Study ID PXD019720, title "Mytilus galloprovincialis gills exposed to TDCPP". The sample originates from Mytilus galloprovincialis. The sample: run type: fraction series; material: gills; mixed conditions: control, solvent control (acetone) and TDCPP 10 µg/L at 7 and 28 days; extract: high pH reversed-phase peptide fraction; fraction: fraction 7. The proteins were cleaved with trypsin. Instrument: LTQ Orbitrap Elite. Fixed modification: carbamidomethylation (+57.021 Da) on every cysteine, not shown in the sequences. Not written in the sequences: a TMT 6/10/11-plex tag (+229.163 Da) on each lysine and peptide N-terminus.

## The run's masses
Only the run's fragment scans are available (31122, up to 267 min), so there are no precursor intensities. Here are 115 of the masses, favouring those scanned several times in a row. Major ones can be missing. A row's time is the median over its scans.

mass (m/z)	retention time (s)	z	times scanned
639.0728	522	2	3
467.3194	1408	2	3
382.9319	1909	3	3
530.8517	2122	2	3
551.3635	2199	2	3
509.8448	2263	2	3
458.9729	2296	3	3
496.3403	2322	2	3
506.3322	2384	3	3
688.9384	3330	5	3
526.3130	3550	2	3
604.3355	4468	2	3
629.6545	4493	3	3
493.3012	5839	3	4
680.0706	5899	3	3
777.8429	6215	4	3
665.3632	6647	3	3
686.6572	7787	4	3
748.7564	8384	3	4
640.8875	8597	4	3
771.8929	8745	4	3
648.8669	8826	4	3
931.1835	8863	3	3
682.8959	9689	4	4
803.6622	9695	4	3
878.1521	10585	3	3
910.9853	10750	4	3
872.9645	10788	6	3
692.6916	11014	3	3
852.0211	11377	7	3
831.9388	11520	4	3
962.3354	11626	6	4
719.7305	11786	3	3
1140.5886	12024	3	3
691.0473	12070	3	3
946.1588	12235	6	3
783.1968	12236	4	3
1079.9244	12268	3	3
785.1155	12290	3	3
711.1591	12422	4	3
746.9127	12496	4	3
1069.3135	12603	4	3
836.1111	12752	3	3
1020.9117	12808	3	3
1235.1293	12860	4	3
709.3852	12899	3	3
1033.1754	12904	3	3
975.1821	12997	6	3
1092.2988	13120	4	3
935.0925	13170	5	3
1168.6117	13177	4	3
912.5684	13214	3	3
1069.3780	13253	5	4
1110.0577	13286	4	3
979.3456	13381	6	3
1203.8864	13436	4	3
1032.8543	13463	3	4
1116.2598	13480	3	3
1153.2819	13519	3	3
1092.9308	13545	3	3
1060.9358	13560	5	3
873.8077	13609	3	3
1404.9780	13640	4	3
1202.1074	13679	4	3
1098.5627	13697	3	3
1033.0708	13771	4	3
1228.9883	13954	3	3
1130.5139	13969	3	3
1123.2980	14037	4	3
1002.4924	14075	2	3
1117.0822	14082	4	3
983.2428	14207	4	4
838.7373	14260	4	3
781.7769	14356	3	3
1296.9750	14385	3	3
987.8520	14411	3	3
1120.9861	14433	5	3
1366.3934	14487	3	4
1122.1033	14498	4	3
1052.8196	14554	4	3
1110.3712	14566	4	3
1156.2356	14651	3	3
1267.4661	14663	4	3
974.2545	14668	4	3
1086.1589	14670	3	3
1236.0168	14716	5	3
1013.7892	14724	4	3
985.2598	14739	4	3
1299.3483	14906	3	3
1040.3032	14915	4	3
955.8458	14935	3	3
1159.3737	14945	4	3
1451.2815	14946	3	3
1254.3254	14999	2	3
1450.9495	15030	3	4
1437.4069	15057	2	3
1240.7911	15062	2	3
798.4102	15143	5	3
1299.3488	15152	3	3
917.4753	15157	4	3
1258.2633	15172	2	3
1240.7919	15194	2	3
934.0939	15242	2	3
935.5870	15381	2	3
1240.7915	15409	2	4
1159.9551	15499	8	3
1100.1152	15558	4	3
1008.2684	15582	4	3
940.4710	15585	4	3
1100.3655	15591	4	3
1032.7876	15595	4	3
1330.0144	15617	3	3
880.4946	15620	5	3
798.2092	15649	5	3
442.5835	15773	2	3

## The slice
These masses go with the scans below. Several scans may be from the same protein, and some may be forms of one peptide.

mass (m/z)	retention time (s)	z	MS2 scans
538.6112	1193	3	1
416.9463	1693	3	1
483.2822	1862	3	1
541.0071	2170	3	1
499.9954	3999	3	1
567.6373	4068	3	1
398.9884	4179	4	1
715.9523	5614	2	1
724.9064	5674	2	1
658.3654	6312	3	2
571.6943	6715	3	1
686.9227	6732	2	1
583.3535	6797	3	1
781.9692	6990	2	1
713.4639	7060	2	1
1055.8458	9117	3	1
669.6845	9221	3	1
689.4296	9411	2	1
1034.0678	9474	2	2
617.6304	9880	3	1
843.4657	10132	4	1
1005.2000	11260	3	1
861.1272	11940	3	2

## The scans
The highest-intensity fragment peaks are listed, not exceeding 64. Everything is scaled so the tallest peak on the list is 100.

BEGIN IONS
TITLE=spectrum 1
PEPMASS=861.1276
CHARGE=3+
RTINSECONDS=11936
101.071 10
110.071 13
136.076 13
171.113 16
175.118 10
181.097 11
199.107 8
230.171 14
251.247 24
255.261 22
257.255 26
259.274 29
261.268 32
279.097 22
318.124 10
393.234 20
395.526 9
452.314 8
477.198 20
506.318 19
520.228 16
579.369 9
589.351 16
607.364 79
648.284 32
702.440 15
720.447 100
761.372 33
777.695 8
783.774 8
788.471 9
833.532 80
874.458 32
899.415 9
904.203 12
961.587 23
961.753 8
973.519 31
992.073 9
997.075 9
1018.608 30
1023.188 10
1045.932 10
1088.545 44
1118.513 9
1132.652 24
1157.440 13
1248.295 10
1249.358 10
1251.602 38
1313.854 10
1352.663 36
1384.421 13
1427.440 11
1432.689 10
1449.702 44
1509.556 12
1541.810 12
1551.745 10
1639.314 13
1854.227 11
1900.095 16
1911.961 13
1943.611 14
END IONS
Ranked matches:
1. YLTILQGNPTYDVLIQANCR (0.99)
Protein: DUF19 domain-containing protein (MGAL_10B091077, A0A8B6C044)
Fragment annotation:
y1	175.118
y4	520.228
y5	648.284
y6	761.372
y7	874.458
y8	973.519
y9	1088.545
y10	1251.602
y11	1352.663
y12	1449.702
b1	393.234
b2	506.318
b3	607.364
b4	720.447
b5	833.532
b6	961.587
b7	1018.608
b8	1132.652
y2-NH3	318.124
y12-NH3	1432.689
b3-H2O	589.351
b4-H2O	702.440
a3	579.369
int(PT-CO)	171.113
int(PT-H2O)	181.097
int(PT)	199.107
int(YD)	279.097
int(PTYD)	477.198
imm(Q)	101.071
imm(Y)	136.076
intact tag	230.171

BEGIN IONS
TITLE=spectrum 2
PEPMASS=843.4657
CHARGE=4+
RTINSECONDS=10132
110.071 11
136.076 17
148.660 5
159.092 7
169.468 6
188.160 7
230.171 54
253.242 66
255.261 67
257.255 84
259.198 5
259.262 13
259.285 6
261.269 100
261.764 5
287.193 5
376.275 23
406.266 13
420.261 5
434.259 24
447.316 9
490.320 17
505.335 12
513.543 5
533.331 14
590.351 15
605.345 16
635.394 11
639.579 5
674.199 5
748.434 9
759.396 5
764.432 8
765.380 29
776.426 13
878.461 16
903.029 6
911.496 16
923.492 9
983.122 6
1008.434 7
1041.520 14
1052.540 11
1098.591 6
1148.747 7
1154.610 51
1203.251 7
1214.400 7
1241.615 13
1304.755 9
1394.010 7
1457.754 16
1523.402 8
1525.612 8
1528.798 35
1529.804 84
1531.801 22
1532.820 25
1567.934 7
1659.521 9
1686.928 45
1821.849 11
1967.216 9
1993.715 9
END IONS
Ranked matches:
1. KVNIDFEPFRPINTSLYLCDNK (0.90)
Protein: Eukaryotic peptide chain release factor subunit 1 (MGAL_10B047840, A0A8B6H4V7)
Fragment annotation:
y1	376.275
y2	490.320
y3	605.345
y4	765.380
y5	878.461
y6	1041.520
y7	1154.610
y8	1241.615
y16++	1098.591
b7	1304.755
imm(Y)	136.076
intact tag	230.171

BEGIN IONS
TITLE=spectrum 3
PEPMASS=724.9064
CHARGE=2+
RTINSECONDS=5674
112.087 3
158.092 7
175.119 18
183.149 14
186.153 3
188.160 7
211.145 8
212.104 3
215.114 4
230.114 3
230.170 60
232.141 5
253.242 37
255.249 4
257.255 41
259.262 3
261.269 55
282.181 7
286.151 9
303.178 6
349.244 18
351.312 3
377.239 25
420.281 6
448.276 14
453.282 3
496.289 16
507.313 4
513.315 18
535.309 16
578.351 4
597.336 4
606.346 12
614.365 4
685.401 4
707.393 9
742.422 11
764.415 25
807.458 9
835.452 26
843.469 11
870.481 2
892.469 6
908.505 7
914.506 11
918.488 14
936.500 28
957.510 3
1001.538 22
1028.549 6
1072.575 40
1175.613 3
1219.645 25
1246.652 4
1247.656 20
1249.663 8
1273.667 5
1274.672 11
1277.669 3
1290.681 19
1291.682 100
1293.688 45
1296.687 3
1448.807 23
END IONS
Ranked matches:
1. FASATGATPIAGR (0.99)
Protein: Small ribosomal subunit protein uS2 (MGAL_10B014739, A0A8B6EKC0)
Fragment annotation:
y1	175.119
y2	232.141
y3	303.178
y5	513.315
y6	614.365
y7	685.401
y8	742.422
y9	843.469
y10	914.506
y11	1001.538
y12	1072.575
b1	377.239
b2	448.276
b3	535.309
b4	606.346
b5	707.393
b6	764.415
b7	835.452
b8	936.500
y1-NH3	158.092
y2-NH3	215.114
y3-NH3	286.151
y5-NH3	496.289
y6-NH3	597.336
b8-H2O	918.488
a1	349.244
a2	420.281
a3	507.313
a4	578.351
a7	807.458
a8	908.505
prec	1448.807
int(PI-CO)	183.149
int(PI)	211.145
int(ASA-H2O)	212.104
int(ASA)	230.114
int(PIA)	282.181
imm(R-NH3)	112.087
intact tag	230.170

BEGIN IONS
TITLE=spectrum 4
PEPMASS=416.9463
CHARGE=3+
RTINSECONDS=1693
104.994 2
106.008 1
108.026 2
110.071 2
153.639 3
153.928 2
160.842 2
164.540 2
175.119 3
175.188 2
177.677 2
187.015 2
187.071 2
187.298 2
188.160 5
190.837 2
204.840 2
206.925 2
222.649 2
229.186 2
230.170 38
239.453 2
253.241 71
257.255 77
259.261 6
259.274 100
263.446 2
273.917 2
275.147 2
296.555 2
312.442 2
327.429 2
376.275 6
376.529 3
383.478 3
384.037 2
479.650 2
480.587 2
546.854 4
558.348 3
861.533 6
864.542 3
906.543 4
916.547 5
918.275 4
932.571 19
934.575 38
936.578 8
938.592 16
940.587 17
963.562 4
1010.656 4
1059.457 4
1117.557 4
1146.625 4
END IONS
Ranked matches: no peptide assigned

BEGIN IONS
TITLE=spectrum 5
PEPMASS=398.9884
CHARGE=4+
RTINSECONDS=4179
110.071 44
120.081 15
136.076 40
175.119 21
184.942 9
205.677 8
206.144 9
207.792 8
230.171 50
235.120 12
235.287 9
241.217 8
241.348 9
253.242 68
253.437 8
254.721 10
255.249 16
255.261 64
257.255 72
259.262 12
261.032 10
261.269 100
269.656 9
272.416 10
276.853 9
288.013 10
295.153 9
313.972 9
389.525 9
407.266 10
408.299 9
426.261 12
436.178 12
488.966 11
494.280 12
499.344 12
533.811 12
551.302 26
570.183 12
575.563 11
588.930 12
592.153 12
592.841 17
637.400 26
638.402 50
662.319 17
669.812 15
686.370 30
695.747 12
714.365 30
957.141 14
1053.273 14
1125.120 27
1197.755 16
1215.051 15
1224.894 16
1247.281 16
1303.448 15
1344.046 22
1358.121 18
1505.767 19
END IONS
Ranked matches: no confident match

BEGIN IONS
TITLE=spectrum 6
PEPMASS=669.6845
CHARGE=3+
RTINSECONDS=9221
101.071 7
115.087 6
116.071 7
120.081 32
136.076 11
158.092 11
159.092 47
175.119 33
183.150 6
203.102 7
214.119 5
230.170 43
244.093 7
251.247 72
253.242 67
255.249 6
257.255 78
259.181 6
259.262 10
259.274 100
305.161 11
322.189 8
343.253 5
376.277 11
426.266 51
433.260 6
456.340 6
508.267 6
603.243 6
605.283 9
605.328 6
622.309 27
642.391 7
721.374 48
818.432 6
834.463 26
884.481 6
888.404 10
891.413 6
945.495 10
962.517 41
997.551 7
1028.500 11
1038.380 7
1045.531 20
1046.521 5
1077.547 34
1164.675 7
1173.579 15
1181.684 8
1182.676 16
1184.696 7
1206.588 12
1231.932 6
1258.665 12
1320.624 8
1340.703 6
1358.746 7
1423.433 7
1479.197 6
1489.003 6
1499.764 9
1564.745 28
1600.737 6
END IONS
Ranked matches:
1. GRPFNEDQIVNWFR (0.99)
Protein: non-specific serine/threonine protein kinase (MGAL_10B009719, A0A8B6DTD9)
Fragment annotation:
y1	175.119
y2	322.189
y3	508.267
y4	622.309
y5	721.374
y6	834.463
y7	962.517
y8	1077.547
y9	1206.588
y10	1320.624
y12	1564.745
b7	1045.531
b8	1173.579
b11	1499.764
y1-NH3	158.092
y2-NH3	305.161
y4-NH3	605.283
y7-NH3	945.495
b2-NH3	426.266
b7-NH3	1028.500
int(VN)	214.119
int(NE)	244.093
int(PFNED)	603.243
imm(Q)	101.071
imm(F)	120.081
imm(W)	159.092
intact tag	230.170

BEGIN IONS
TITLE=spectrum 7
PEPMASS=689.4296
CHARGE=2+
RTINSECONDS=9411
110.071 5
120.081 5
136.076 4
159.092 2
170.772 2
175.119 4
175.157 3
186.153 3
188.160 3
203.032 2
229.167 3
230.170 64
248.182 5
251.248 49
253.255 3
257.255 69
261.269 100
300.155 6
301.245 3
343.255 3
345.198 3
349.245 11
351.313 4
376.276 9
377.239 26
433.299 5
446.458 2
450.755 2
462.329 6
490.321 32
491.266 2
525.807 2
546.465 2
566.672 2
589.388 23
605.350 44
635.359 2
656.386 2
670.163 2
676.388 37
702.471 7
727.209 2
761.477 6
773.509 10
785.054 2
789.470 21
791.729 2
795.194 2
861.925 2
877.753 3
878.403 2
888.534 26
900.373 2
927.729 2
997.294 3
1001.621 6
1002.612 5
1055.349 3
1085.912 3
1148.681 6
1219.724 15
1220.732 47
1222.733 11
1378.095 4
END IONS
Ranked matches:
1. FIDAIVGGK (0.99)
Protein: MYND-type domain-containing protein (MGAL_10B064000, A0A8B6CW59)
Fragment annotation:
y1	376.276
y2	433.299
y4	589.388
y5	702.471
y6	773.509
y8	1001.621
b1	377.239
b2	490.321
b3	605.350
b4	676.388
b5	789.470
b6	888.534
a1	349.245
a2	462.329
a5	761.477
int(IDA)	300.155
imm(F)	120.081
intact tag	230.170

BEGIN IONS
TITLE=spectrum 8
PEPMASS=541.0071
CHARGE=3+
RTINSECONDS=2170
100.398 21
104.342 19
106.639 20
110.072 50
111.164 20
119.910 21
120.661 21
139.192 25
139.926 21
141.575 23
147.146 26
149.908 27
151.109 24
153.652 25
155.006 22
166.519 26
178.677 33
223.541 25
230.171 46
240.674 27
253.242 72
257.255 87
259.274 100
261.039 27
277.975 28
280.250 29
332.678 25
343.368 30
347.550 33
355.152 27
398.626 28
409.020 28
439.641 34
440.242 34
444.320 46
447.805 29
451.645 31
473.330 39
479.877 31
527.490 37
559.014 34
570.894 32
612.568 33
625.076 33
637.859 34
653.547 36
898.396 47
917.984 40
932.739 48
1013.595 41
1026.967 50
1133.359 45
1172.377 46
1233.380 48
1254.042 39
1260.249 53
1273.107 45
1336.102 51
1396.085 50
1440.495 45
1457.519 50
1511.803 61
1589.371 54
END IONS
Ranked matches: unassigned

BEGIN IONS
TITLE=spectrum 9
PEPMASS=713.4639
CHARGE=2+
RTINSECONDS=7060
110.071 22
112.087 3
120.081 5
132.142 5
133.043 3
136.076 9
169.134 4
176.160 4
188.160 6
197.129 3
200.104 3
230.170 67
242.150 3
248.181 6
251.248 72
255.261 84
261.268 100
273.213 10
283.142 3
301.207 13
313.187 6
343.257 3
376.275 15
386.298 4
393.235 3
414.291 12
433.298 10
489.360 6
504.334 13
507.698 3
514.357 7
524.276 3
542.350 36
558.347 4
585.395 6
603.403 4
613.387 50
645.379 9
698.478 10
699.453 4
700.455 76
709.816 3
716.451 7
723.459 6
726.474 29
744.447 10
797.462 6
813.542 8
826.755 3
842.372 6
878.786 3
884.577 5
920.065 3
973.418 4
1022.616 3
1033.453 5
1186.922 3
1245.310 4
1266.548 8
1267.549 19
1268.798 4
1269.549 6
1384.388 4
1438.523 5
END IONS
Ranked matches:
1. ALQAIPVAGK (0.99)
Protein: Protein phosphatase 1 regulatory subunit 37 (MGAL_10B031151, A0A8B6E2Q1)
Fragment annotation:
y1	376.275
y2	433.298
y3	504.334
y4	603.403
y5	700.455
y6	813.542
y7	884.577
b1	301.207
b2	414.291
b3	542.350
b4	613.387
b5	726.474
y4-H2O	585.395
a1	273.213
a2	386.298
a3	514.357
a5	698.478
int(LQA)	313.187
intact tag	230.170

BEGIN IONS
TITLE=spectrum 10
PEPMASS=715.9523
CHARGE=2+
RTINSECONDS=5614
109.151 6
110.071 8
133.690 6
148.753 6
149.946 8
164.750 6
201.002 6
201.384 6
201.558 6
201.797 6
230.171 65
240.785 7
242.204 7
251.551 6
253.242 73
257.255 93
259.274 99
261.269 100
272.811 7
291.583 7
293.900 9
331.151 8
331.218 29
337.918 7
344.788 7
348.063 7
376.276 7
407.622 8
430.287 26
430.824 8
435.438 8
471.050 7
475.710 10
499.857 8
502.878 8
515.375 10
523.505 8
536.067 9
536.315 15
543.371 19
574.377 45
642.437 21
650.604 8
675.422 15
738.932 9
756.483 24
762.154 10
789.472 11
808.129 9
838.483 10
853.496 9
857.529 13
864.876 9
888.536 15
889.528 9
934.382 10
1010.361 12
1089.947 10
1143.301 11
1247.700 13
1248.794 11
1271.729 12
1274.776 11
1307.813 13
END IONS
Ranked matches:
1. TVIVNTPTK (0.99)
Protein: Omega-crystallin (MGAL_10B023521, A0A8B6GKQ4)
Fragment annotation:
y1	376.276
y3	574.377
y4	675.422
y5	789.472
y6	888.536
b1	331.218
b2	430.287
b3	543.371
b4	642.437
b5	756.483
b6	857.529
a3	515.375
intact tag	230.171

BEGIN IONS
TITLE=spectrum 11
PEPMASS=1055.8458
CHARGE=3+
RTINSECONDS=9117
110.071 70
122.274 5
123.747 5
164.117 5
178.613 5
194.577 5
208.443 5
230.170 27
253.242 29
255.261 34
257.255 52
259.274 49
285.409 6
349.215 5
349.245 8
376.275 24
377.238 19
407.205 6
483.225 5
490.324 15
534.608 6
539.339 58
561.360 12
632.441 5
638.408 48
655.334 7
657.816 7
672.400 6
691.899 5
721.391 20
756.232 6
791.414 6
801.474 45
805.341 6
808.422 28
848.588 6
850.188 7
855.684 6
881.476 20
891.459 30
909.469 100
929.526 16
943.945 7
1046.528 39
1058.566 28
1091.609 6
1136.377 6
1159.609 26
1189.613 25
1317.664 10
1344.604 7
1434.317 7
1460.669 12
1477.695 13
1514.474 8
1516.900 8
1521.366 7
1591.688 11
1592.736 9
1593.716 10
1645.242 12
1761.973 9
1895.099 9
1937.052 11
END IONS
Ranked matches:
1. FLACSTHLGSGNVDCQMEQYVYK (0.99)
Protein: Small ribosomal subunit protein uS2 (MGAL_10B014739, A0A8B6EKC0)
Fragment annotation:
y1	376.275
y2	539.339
y3	638.408
y4	801.474
y5	929.526
y6	1058.566
y7	1189.613
y8	1317.664
y9	1477.695
y10	1592.736
b1	377.238
b2	490.324
b3	561.360
b4	721.391
b5	808.422
b6	909.469
b7	1046.528
b8	1159.609
y9-NH3	1460.669
b6-H2O	891.459
a1	349.245
a6	881.476
imm(H)	110.071
intact tag	230.170

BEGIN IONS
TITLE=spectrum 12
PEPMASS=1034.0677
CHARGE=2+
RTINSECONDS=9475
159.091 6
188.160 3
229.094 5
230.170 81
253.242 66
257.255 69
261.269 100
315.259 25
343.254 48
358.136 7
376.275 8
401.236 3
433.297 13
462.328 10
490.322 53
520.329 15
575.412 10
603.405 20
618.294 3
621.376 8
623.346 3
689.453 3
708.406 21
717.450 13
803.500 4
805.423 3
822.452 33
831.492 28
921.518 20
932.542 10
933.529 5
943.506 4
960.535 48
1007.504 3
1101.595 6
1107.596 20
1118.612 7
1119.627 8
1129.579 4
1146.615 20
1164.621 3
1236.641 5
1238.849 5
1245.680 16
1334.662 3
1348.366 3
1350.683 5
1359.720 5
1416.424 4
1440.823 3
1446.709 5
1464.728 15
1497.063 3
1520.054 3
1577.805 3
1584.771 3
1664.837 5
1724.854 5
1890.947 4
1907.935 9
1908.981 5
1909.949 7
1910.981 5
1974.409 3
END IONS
Ranked matches:
1. LFINNEWVNSTSGK (0.99)
Protein: Omega-crystallin (MGAL_10B023521, A0A8B6GKQ4)
Fragment annotation:
y1	376.275
y2	433.297
y3	520.329
y4	621.376
y5	708.406
y6	822.452
y7	921.518
y8	1107.596
y9	1236.641
y10	1350.683
y11	1464.728
y12	1577.805
b1	343.254
b2	490.322
b3	603.405
b4	717.450
b5	831.492
b6	960.535
b7	1146.615
b8	1245.680
b9	1359.720
y6-NH3	805.423
y11-H2O	1446.709
b6-NH3	943.506
b7-NH3	1129.579
a1	315.259
a2	462.328
a3	575.412
a4	689.453
a5	803.500
a6	932.542
a7	1118.612
int(NN)	229.094
int(NNE)	358.136
imm(W)	159.091
intact tag	230.170

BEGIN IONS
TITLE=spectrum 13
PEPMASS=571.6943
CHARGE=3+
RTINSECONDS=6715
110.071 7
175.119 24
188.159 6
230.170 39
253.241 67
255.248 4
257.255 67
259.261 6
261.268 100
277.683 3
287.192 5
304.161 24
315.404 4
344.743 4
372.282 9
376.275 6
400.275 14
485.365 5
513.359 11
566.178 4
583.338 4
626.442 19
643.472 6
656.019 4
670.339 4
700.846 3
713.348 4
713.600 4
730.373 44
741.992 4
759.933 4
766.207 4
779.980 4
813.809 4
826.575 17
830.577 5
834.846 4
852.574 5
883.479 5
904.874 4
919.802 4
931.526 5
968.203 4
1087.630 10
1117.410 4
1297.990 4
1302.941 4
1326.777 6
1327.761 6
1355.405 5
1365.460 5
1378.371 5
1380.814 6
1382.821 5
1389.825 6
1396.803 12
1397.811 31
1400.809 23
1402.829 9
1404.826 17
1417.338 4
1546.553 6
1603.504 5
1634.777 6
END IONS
Ranked matches:
1. GIILKPSLEER (0.99)
Protein: ATPase family AAA domain-containing protein 3A/B (MGAL_10B032973, A0A8B6EWB3)
Fragment annotation:
y1	175.119
y2	304.161
y6	730.373
y7	1087.630
b1	287.192
b2	400.275
b3	513.359
b4	626.442
y6-NH3	713.348
a2	372.282
a3	485.365
intact tag	230.170

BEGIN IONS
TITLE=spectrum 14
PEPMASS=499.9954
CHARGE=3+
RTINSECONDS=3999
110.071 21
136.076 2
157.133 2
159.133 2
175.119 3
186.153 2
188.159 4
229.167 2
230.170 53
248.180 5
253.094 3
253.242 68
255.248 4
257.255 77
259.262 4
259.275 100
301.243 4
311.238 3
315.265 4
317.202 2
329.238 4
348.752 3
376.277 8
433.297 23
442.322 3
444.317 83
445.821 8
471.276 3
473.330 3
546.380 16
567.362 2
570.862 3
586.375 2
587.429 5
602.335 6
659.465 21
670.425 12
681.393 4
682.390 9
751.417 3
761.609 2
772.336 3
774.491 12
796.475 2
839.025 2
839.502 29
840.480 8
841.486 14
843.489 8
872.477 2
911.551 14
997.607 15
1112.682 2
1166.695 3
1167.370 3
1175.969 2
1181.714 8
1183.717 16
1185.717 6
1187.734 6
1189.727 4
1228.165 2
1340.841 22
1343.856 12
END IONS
Ranked matches:
1. KHDLLGK (0.99)
Protein: glutathione transferase (MGAL_10B052408, A0A8B6CC47)
Fragment annotation:
y1	376.277
y2	433.297
y3	546.380
y4	659.465
y5	774.491
y6	911.551
b1	587.429
imm(H)	110.071
intact tag	230.170

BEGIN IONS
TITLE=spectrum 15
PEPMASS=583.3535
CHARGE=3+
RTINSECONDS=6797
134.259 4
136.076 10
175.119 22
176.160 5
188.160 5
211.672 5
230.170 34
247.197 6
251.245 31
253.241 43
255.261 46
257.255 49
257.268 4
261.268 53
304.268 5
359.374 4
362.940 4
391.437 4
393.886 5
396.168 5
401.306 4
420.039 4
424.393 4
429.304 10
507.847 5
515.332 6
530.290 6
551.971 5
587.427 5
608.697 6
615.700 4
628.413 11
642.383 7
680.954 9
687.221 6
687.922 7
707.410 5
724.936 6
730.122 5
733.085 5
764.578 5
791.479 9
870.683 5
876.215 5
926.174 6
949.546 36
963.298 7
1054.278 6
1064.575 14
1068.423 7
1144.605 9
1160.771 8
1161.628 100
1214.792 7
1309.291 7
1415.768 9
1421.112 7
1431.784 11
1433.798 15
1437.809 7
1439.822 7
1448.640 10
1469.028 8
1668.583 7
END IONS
Ranked matches:
1. KPDGTYIINLR (0.99)
Protein: Small ribosomal subunit protein uS2 (MGAL_10B014739, A0A8B6EKC0)
Fragment annotation:
y1	175.119
y4	515.332
y5	628.413
y6	791.479
y8	949.546
y9	1064.575
y10	1161.628
b1	587.427
y10-NH3	1144.605
imm(Y)	136.076
intact tag	230.170

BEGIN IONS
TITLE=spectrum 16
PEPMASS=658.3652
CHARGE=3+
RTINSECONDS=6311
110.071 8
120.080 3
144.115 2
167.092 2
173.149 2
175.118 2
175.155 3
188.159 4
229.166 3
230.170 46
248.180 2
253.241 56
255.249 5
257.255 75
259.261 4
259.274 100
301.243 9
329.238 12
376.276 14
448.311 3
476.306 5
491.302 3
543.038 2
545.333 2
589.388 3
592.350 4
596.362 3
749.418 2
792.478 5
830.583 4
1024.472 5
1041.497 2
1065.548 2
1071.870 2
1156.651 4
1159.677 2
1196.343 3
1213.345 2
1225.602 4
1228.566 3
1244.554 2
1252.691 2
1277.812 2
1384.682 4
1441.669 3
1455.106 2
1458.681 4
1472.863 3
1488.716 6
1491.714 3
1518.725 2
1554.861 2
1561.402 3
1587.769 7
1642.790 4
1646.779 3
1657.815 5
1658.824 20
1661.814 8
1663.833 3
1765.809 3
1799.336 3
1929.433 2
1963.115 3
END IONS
Ranked matches:
1. VFLCCDKTDK (0.90)
Protein: non-specific serine/threonine protein kinase (MGAL_10B009719, A0A8B6DTD9)
Fragment annotation:
y1	376.276
y2	491.302
y3	592.350
y7	1384.682
b1	329.238
b2	476.306
b3	589.388
b4	749.418
b6	1024.472
a1	301.243
a2	448.311
imm(F)	120.080
intact tag	230.170

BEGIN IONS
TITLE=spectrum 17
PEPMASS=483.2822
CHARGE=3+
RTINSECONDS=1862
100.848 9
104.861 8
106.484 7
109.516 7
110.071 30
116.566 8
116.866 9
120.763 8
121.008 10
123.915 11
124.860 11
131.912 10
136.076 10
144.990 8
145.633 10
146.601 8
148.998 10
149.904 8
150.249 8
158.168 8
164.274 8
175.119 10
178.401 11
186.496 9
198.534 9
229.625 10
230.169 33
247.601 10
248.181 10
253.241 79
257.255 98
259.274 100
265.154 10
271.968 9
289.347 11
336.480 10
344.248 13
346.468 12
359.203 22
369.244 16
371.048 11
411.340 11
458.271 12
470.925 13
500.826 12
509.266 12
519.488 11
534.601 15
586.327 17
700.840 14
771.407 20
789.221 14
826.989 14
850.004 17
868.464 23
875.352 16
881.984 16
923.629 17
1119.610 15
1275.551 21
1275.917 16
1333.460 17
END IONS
Ranked matches:
1. RPPPANQVSPR (0.90)
Protein: Afadin (MGAL_10B012100, A0A8B6D4S0)
Fragment annotation:
y1	175.119
y3	359.203
y4	458.271
y5	586.327
y7	771.407
y8	868.464
intact tag	230.169

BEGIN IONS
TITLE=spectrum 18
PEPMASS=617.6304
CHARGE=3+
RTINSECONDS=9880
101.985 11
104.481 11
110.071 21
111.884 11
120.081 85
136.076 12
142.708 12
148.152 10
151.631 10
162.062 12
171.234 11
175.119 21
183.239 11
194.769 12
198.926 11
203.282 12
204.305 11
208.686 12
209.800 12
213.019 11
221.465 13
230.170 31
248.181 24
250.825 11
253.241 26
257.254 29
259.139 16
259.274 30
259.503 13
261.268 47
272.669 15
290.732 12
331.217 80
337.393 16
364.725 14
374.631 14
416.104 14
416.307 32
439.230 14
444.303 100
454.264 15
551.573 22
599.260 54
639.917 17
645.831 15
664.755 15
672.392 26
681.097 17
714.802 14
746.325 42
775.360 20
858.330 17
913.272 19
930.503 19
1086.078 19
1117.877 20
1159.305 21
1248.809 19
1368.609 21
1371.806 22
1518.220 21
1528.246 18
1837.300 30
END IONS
Ranked matches:
1. TIPMDGNFFCYTR (0.99)
Protein: Omega-crystallin (MGAL_10B023521, A0A8B6GKQ4)
Fragment annotation:
y1	175.119
y3	439.230
y4	599.260
y5	746.325
b1	331.217
b2	444.303
b4	672.392
y2-NH3	259.139
a2	416.307
imm(F)	120.081
imm(Y)	136.076
intact tag	230.170

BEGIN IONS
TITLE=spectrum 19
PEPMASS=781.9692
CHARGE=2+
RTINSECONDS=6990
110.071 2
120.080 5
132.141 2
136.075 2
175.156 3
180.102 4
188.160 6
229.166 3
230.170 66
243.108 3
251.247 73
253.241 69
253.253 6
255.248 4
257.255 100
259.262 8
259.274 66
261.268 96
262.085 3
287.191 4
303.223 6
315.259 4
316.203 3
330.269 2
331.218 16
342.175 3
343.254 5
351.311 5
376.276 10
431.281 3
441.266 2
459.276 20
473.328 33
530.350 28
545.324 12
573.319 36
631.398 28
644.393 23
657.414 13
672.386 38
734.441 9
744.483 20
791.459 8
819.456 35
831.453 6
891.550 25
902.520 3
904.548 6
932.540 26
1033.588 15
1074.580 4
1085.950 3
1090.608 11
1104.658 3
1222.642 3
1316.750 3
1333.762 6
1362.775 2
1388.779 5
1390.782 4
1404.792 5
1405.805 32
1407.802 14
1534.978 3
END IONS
Ranked matches:
1. TQNVFLTGPK (0.99)
Protein: non-specific serine/threonine protein kinase (MGAL_10B009719, A0A8B6DTD9)
Fragment annotation:
y1	376.276
y2	473.328
y3	530.350
y4	631.398
y5	744.483
y6	891.550
y8	1104.658
b1	331.218
b2	459.276
b3	573.319
b4	672.386
b5	819.456
b6	932.540
b7	1033.588
b8	1090.608
b2-H2O	441.266
a1	303.223
a2	431.281
a3	545.324
a4	644.393
a5	791.459
a6	904.548
int(QNV)	342.175
imm(F)	120.080
intact tag	230.170

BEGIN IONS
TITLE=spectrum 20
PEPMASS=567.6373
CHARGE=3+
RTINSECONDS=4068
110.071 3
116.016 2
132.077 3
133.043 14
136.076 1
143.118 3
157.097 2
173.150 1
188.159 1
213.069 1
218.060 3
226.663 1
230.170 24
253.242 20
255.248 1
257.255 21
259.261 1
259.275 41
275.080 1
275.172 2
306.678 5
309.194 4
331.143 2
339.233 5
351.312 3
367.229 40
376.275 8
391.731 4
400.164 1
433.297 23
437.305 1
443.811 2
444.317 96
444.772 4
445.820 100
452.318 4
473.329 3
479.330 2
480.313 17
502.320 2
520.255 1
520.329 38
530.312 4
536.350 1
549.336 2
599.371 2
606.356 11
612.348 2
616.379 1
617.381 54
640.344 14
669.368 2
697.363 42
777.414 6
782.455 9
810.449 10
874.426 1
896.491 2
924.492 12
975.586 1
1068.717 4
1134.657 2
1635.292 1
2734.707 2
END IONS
Ranked matches:
1. HICGLNCPSGK (0.75)
Fragment annotation:
y1	376.275
y2	433.297
y3	520.329
y4	617.381
y4++	309.194
y5	777.414
b1	367.229
b2	480.313
b3	640.344
b4	697.363
b5	810.449
b6	924.492
y3-H2O	502.320
y4-H2O	599.371
y6-NH3	874.426
a1	339.233
a2	452.318
a3	612.348
a4	669.368
a5	782.455
a6	896.491
int(CG)	218.060
int(NC)	275.080
int(ICG)	331.143
imm(H)	110.071
imm(C(cam))	133.043
intact tag	230.170

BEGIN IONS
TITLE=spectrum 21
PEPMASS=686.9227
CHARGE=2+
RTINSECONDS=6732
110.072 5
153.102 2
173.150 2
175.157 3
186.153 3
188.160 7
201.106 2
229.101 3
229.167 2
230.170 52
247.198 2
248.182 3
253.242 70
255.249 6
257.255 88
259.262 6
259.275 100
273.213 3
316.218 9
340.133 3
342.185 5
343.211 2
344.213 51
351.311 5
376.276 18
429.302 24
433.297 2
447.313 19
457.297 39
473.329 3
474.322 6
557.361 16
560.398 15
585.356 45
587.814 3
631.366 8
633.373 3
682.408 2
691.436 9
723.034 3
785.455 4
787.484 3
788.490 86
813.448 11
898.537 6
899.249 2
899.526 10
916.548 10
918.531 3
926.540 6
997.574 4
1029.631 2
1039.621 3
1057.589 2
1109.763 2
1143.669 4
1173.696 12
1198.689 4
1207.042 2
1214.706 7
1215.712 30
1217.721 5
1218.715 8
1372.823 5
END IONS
Ranked matches:
1. NLQPMLAK (0.99)
Protein: glutathione transferase (MGAL_10B052408, A0A8B6CC47)
Fragment annotation:
y1	376.276
y2	447.313
y3	560.398
y4	691.436
y5	788.490
y6	916.548
y7	1029.631
b1	344.213
b2	457.297
b3	585.356
b4	682.408
b5	813.448
b6	926.540
b7	997.574
y6-NH3	899.526
a1	316.218
a2	429.302
a3	557.361
a5	785.455
a6	898.537
int(PM-CO)	201.106
int(PM)	229.101
int(PML)	342.185
intact tag	230.170

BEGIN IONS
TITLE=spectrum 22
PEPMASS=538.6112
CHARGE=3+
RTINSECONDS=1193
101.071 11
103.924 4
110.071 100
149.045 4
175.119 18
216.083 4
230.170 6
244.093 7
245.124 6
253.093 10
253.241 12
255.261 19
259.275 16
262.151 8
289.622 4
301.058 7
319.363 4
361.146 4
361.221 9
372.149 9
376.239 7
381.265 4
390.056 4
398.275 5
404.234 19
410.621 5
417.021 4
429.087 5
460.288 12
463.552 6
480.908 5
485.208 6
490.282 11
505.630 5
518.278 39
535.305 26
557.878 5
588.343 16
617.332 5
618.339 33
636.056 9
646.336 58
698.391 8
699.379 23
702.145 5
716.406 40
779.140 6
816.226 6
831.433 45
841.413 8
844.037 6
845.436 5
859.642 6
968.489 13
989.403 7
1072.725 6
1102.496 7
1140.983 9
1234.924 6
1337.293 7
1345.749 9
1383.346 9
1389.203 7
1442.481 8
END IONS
Ranked matches:
1. SSNQHDQQVVSR (0.99)
Protein: Wiskott-Aldrich syndrome protein family member (MGAL_10B027900, A0A8B6DZU2)
Fragment annotation:
y1	175.119
y2	262.151
y3	361.221
y4	460.288
y5	588.343
y6	716.406
y7	831.433
y8	968.489
b2	404.234
b3	518.278
b4	646.336
y2-NH3	245.124
y6-H2O	698.391
y6-NH3	699.379
a2	376.239
a3	490.282
a4	618.339
int(DQ)	244.093
int(HD)	253.093
int(DQQ)	372.149
imm(Q)	101.071
imm(H)	110.071
intact tag	230.170

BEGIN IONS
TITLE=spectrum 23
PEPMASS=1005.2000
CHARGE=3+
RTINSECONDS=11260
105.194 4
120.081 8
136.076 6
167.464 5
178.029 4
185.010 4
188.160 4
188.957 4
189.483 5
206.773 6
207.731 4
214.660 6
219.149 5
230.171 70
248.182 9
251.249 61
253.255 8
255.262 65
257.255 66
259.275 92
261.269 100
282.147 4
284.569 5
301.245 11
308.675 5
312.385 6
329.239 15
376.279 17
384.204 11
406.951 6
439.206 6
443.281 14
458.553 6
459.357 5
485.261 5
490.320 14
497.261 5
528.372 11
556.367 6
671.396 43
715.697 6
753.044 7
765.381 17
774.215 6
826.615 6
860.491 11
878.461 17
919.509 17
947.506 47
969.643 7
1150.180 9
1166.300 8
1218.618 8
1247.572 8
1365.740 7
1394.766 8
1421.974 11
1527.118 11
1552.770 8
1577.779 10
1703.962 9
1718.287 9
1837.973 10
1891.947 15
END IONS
Relative to scan 2, the neutral mass is about 357.26 Da lighter. The peaks in common include that scan's y1, y2, y4 and y5. Moved by the same mass: scan 2's b7 to 947.506 (b6 here).
Ranked matches:
1. VNIDFEPFRPINTSLYLCDNK (0.90)
Protein: Eukaryotic peptide chain release factor subunit 1 (MGAL_10B047840, A0A8B6H4V7)
Fragment annotation:
y1	376.279
y2	490.320
y4	765.381
y5	878.461
b1	329.239
b2	443.281
b3	556.367
b4	671.396
b6	947.506
a1	301.245
a3	528.372
a6	919.509
imm(F)	120.081
imm(Y)	136.076
intact tag	230.171

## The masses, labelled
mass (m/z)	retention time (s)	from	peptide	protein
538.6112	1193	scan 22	SSNQHDQQVVSR	Wiskott-Aldrich syndrome protein family member (A0A8B6DZU2)
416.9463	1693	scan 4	unknown	-
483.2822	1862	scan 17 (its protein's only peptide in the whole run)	RPPPANQVSPR	Afadin (A0A8B6D4S0) (rests on one peptide)
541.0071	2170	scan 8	unknown	-
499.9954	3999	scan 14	KHDLLGK	glutathione transferase (A0A8B6CC47)
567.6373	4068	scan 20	HICGLNCPSGK (uncertain)	-
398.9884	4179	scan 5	unknown	-
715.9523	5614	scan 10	TVIVNTPTK	Omega-crystallin (A0A8B6GKQ4)
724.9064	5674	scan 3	FASATGATPIAGR	Small ribosomal subunit protein uS2 (A0A8B6EKC0)
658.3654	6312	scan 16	VFLCCDKTDK	non-specific serine/threonine protein kinase (A0A8B6DTD9)
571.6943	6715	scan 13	GIILKPSLEER	ATPase family AAA domain-containing protein 3A/B (A0A8B6EWB3)
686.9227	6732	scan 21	NLQPMLAK	glutathione transferase (A0A8B6CC47)
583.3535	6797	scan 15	KPDGTYIINLR	Small ribosomal subunit protein uS2 (A0A8B6EKC0)
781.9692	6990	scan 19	TQNVFLTGPK	non-specific serine/threonine protein kinase (A0A8B6DTD9)
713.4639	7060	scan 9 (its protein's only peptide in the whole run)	ALQAIPVAGK	Protein phosphatase 1 regulatory subunit 37 (A0A8B6E2Q1) (rests on one peptide)
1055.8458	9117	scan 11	FLACSTHLGSGNVDCQMEQYVYK	Small ribosomal subunit protein uS2 (A0A8B6EKC0)
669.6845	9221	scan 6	GRPFNEDQIVNWFR	non-specific serine/threonine protein kinase (A0A8B6DTD9)
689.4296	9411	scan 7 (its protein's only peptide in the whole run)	FIDAIVGGK	MYND-type domain-containing protein (A0A8B6CW59) (rests on one peptide)
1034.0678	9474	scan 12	LFINNEWVNSTSGK	Omega-crystallin (A0A8B6GKQ4)
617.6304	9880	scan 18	TIPMDGNFFCYTR	Omega-crystallin (A0A8B6GKQ4)
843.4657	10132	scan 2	KVNIDFEPFRPINTSLYLCDNK	Eukaryotic peptide chain release factor subunit 1 (A0A8B6H4V7)
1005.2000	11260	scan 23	VNIDFEPFRPINTSLYLCDNK	Eukaryotic peptide chain release factor subunit 1 (A0A8B6H4V7)
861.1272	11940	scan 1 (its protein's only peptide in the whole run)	YLTILQGNPTYDVLIQANCR	DUF19 domain-containing protein (A0A8B6C044) (rests on one peptide)

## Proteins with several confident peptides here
- Scans 2 and 23: 2 peptides of Eukaryotic peptide chain release factor subunit 1 (MGAL_10B047840, A0A8B6H4V7). These scans cover residues 81-102 of its 410 residues.
- Scans 3, 11 and 15: 3 peptides of Small ribosomal subunit protein uS2 (MGAL_10B014739, A0A8B6EKC0). These scans cover residues 18-40, 42-52 and 90-102 of its 302 residues.
- Scans 6, 16 and 19: 3 peptides of non-specific serine/threonine protein kinase (MGAL_10B009719, A0A8B6DTD9). These scans cover residues 24-33, 104-117 and 138-147 of its 536 residues.
- Scans 10, 12 and 18: 3 peptides of Omega-crystallin (MGAL_10B023521, A0A8B6GKQ4). These scans cover residues 17-30, 138-150 and 485-493 of its 540 residues.
- Scans 14 and 21: 2 peptides of glutathione transferase (MGAL_10B052408, A0A8B6CC47). These scans cover residues 82-88 and 129-136 of its 215 residues.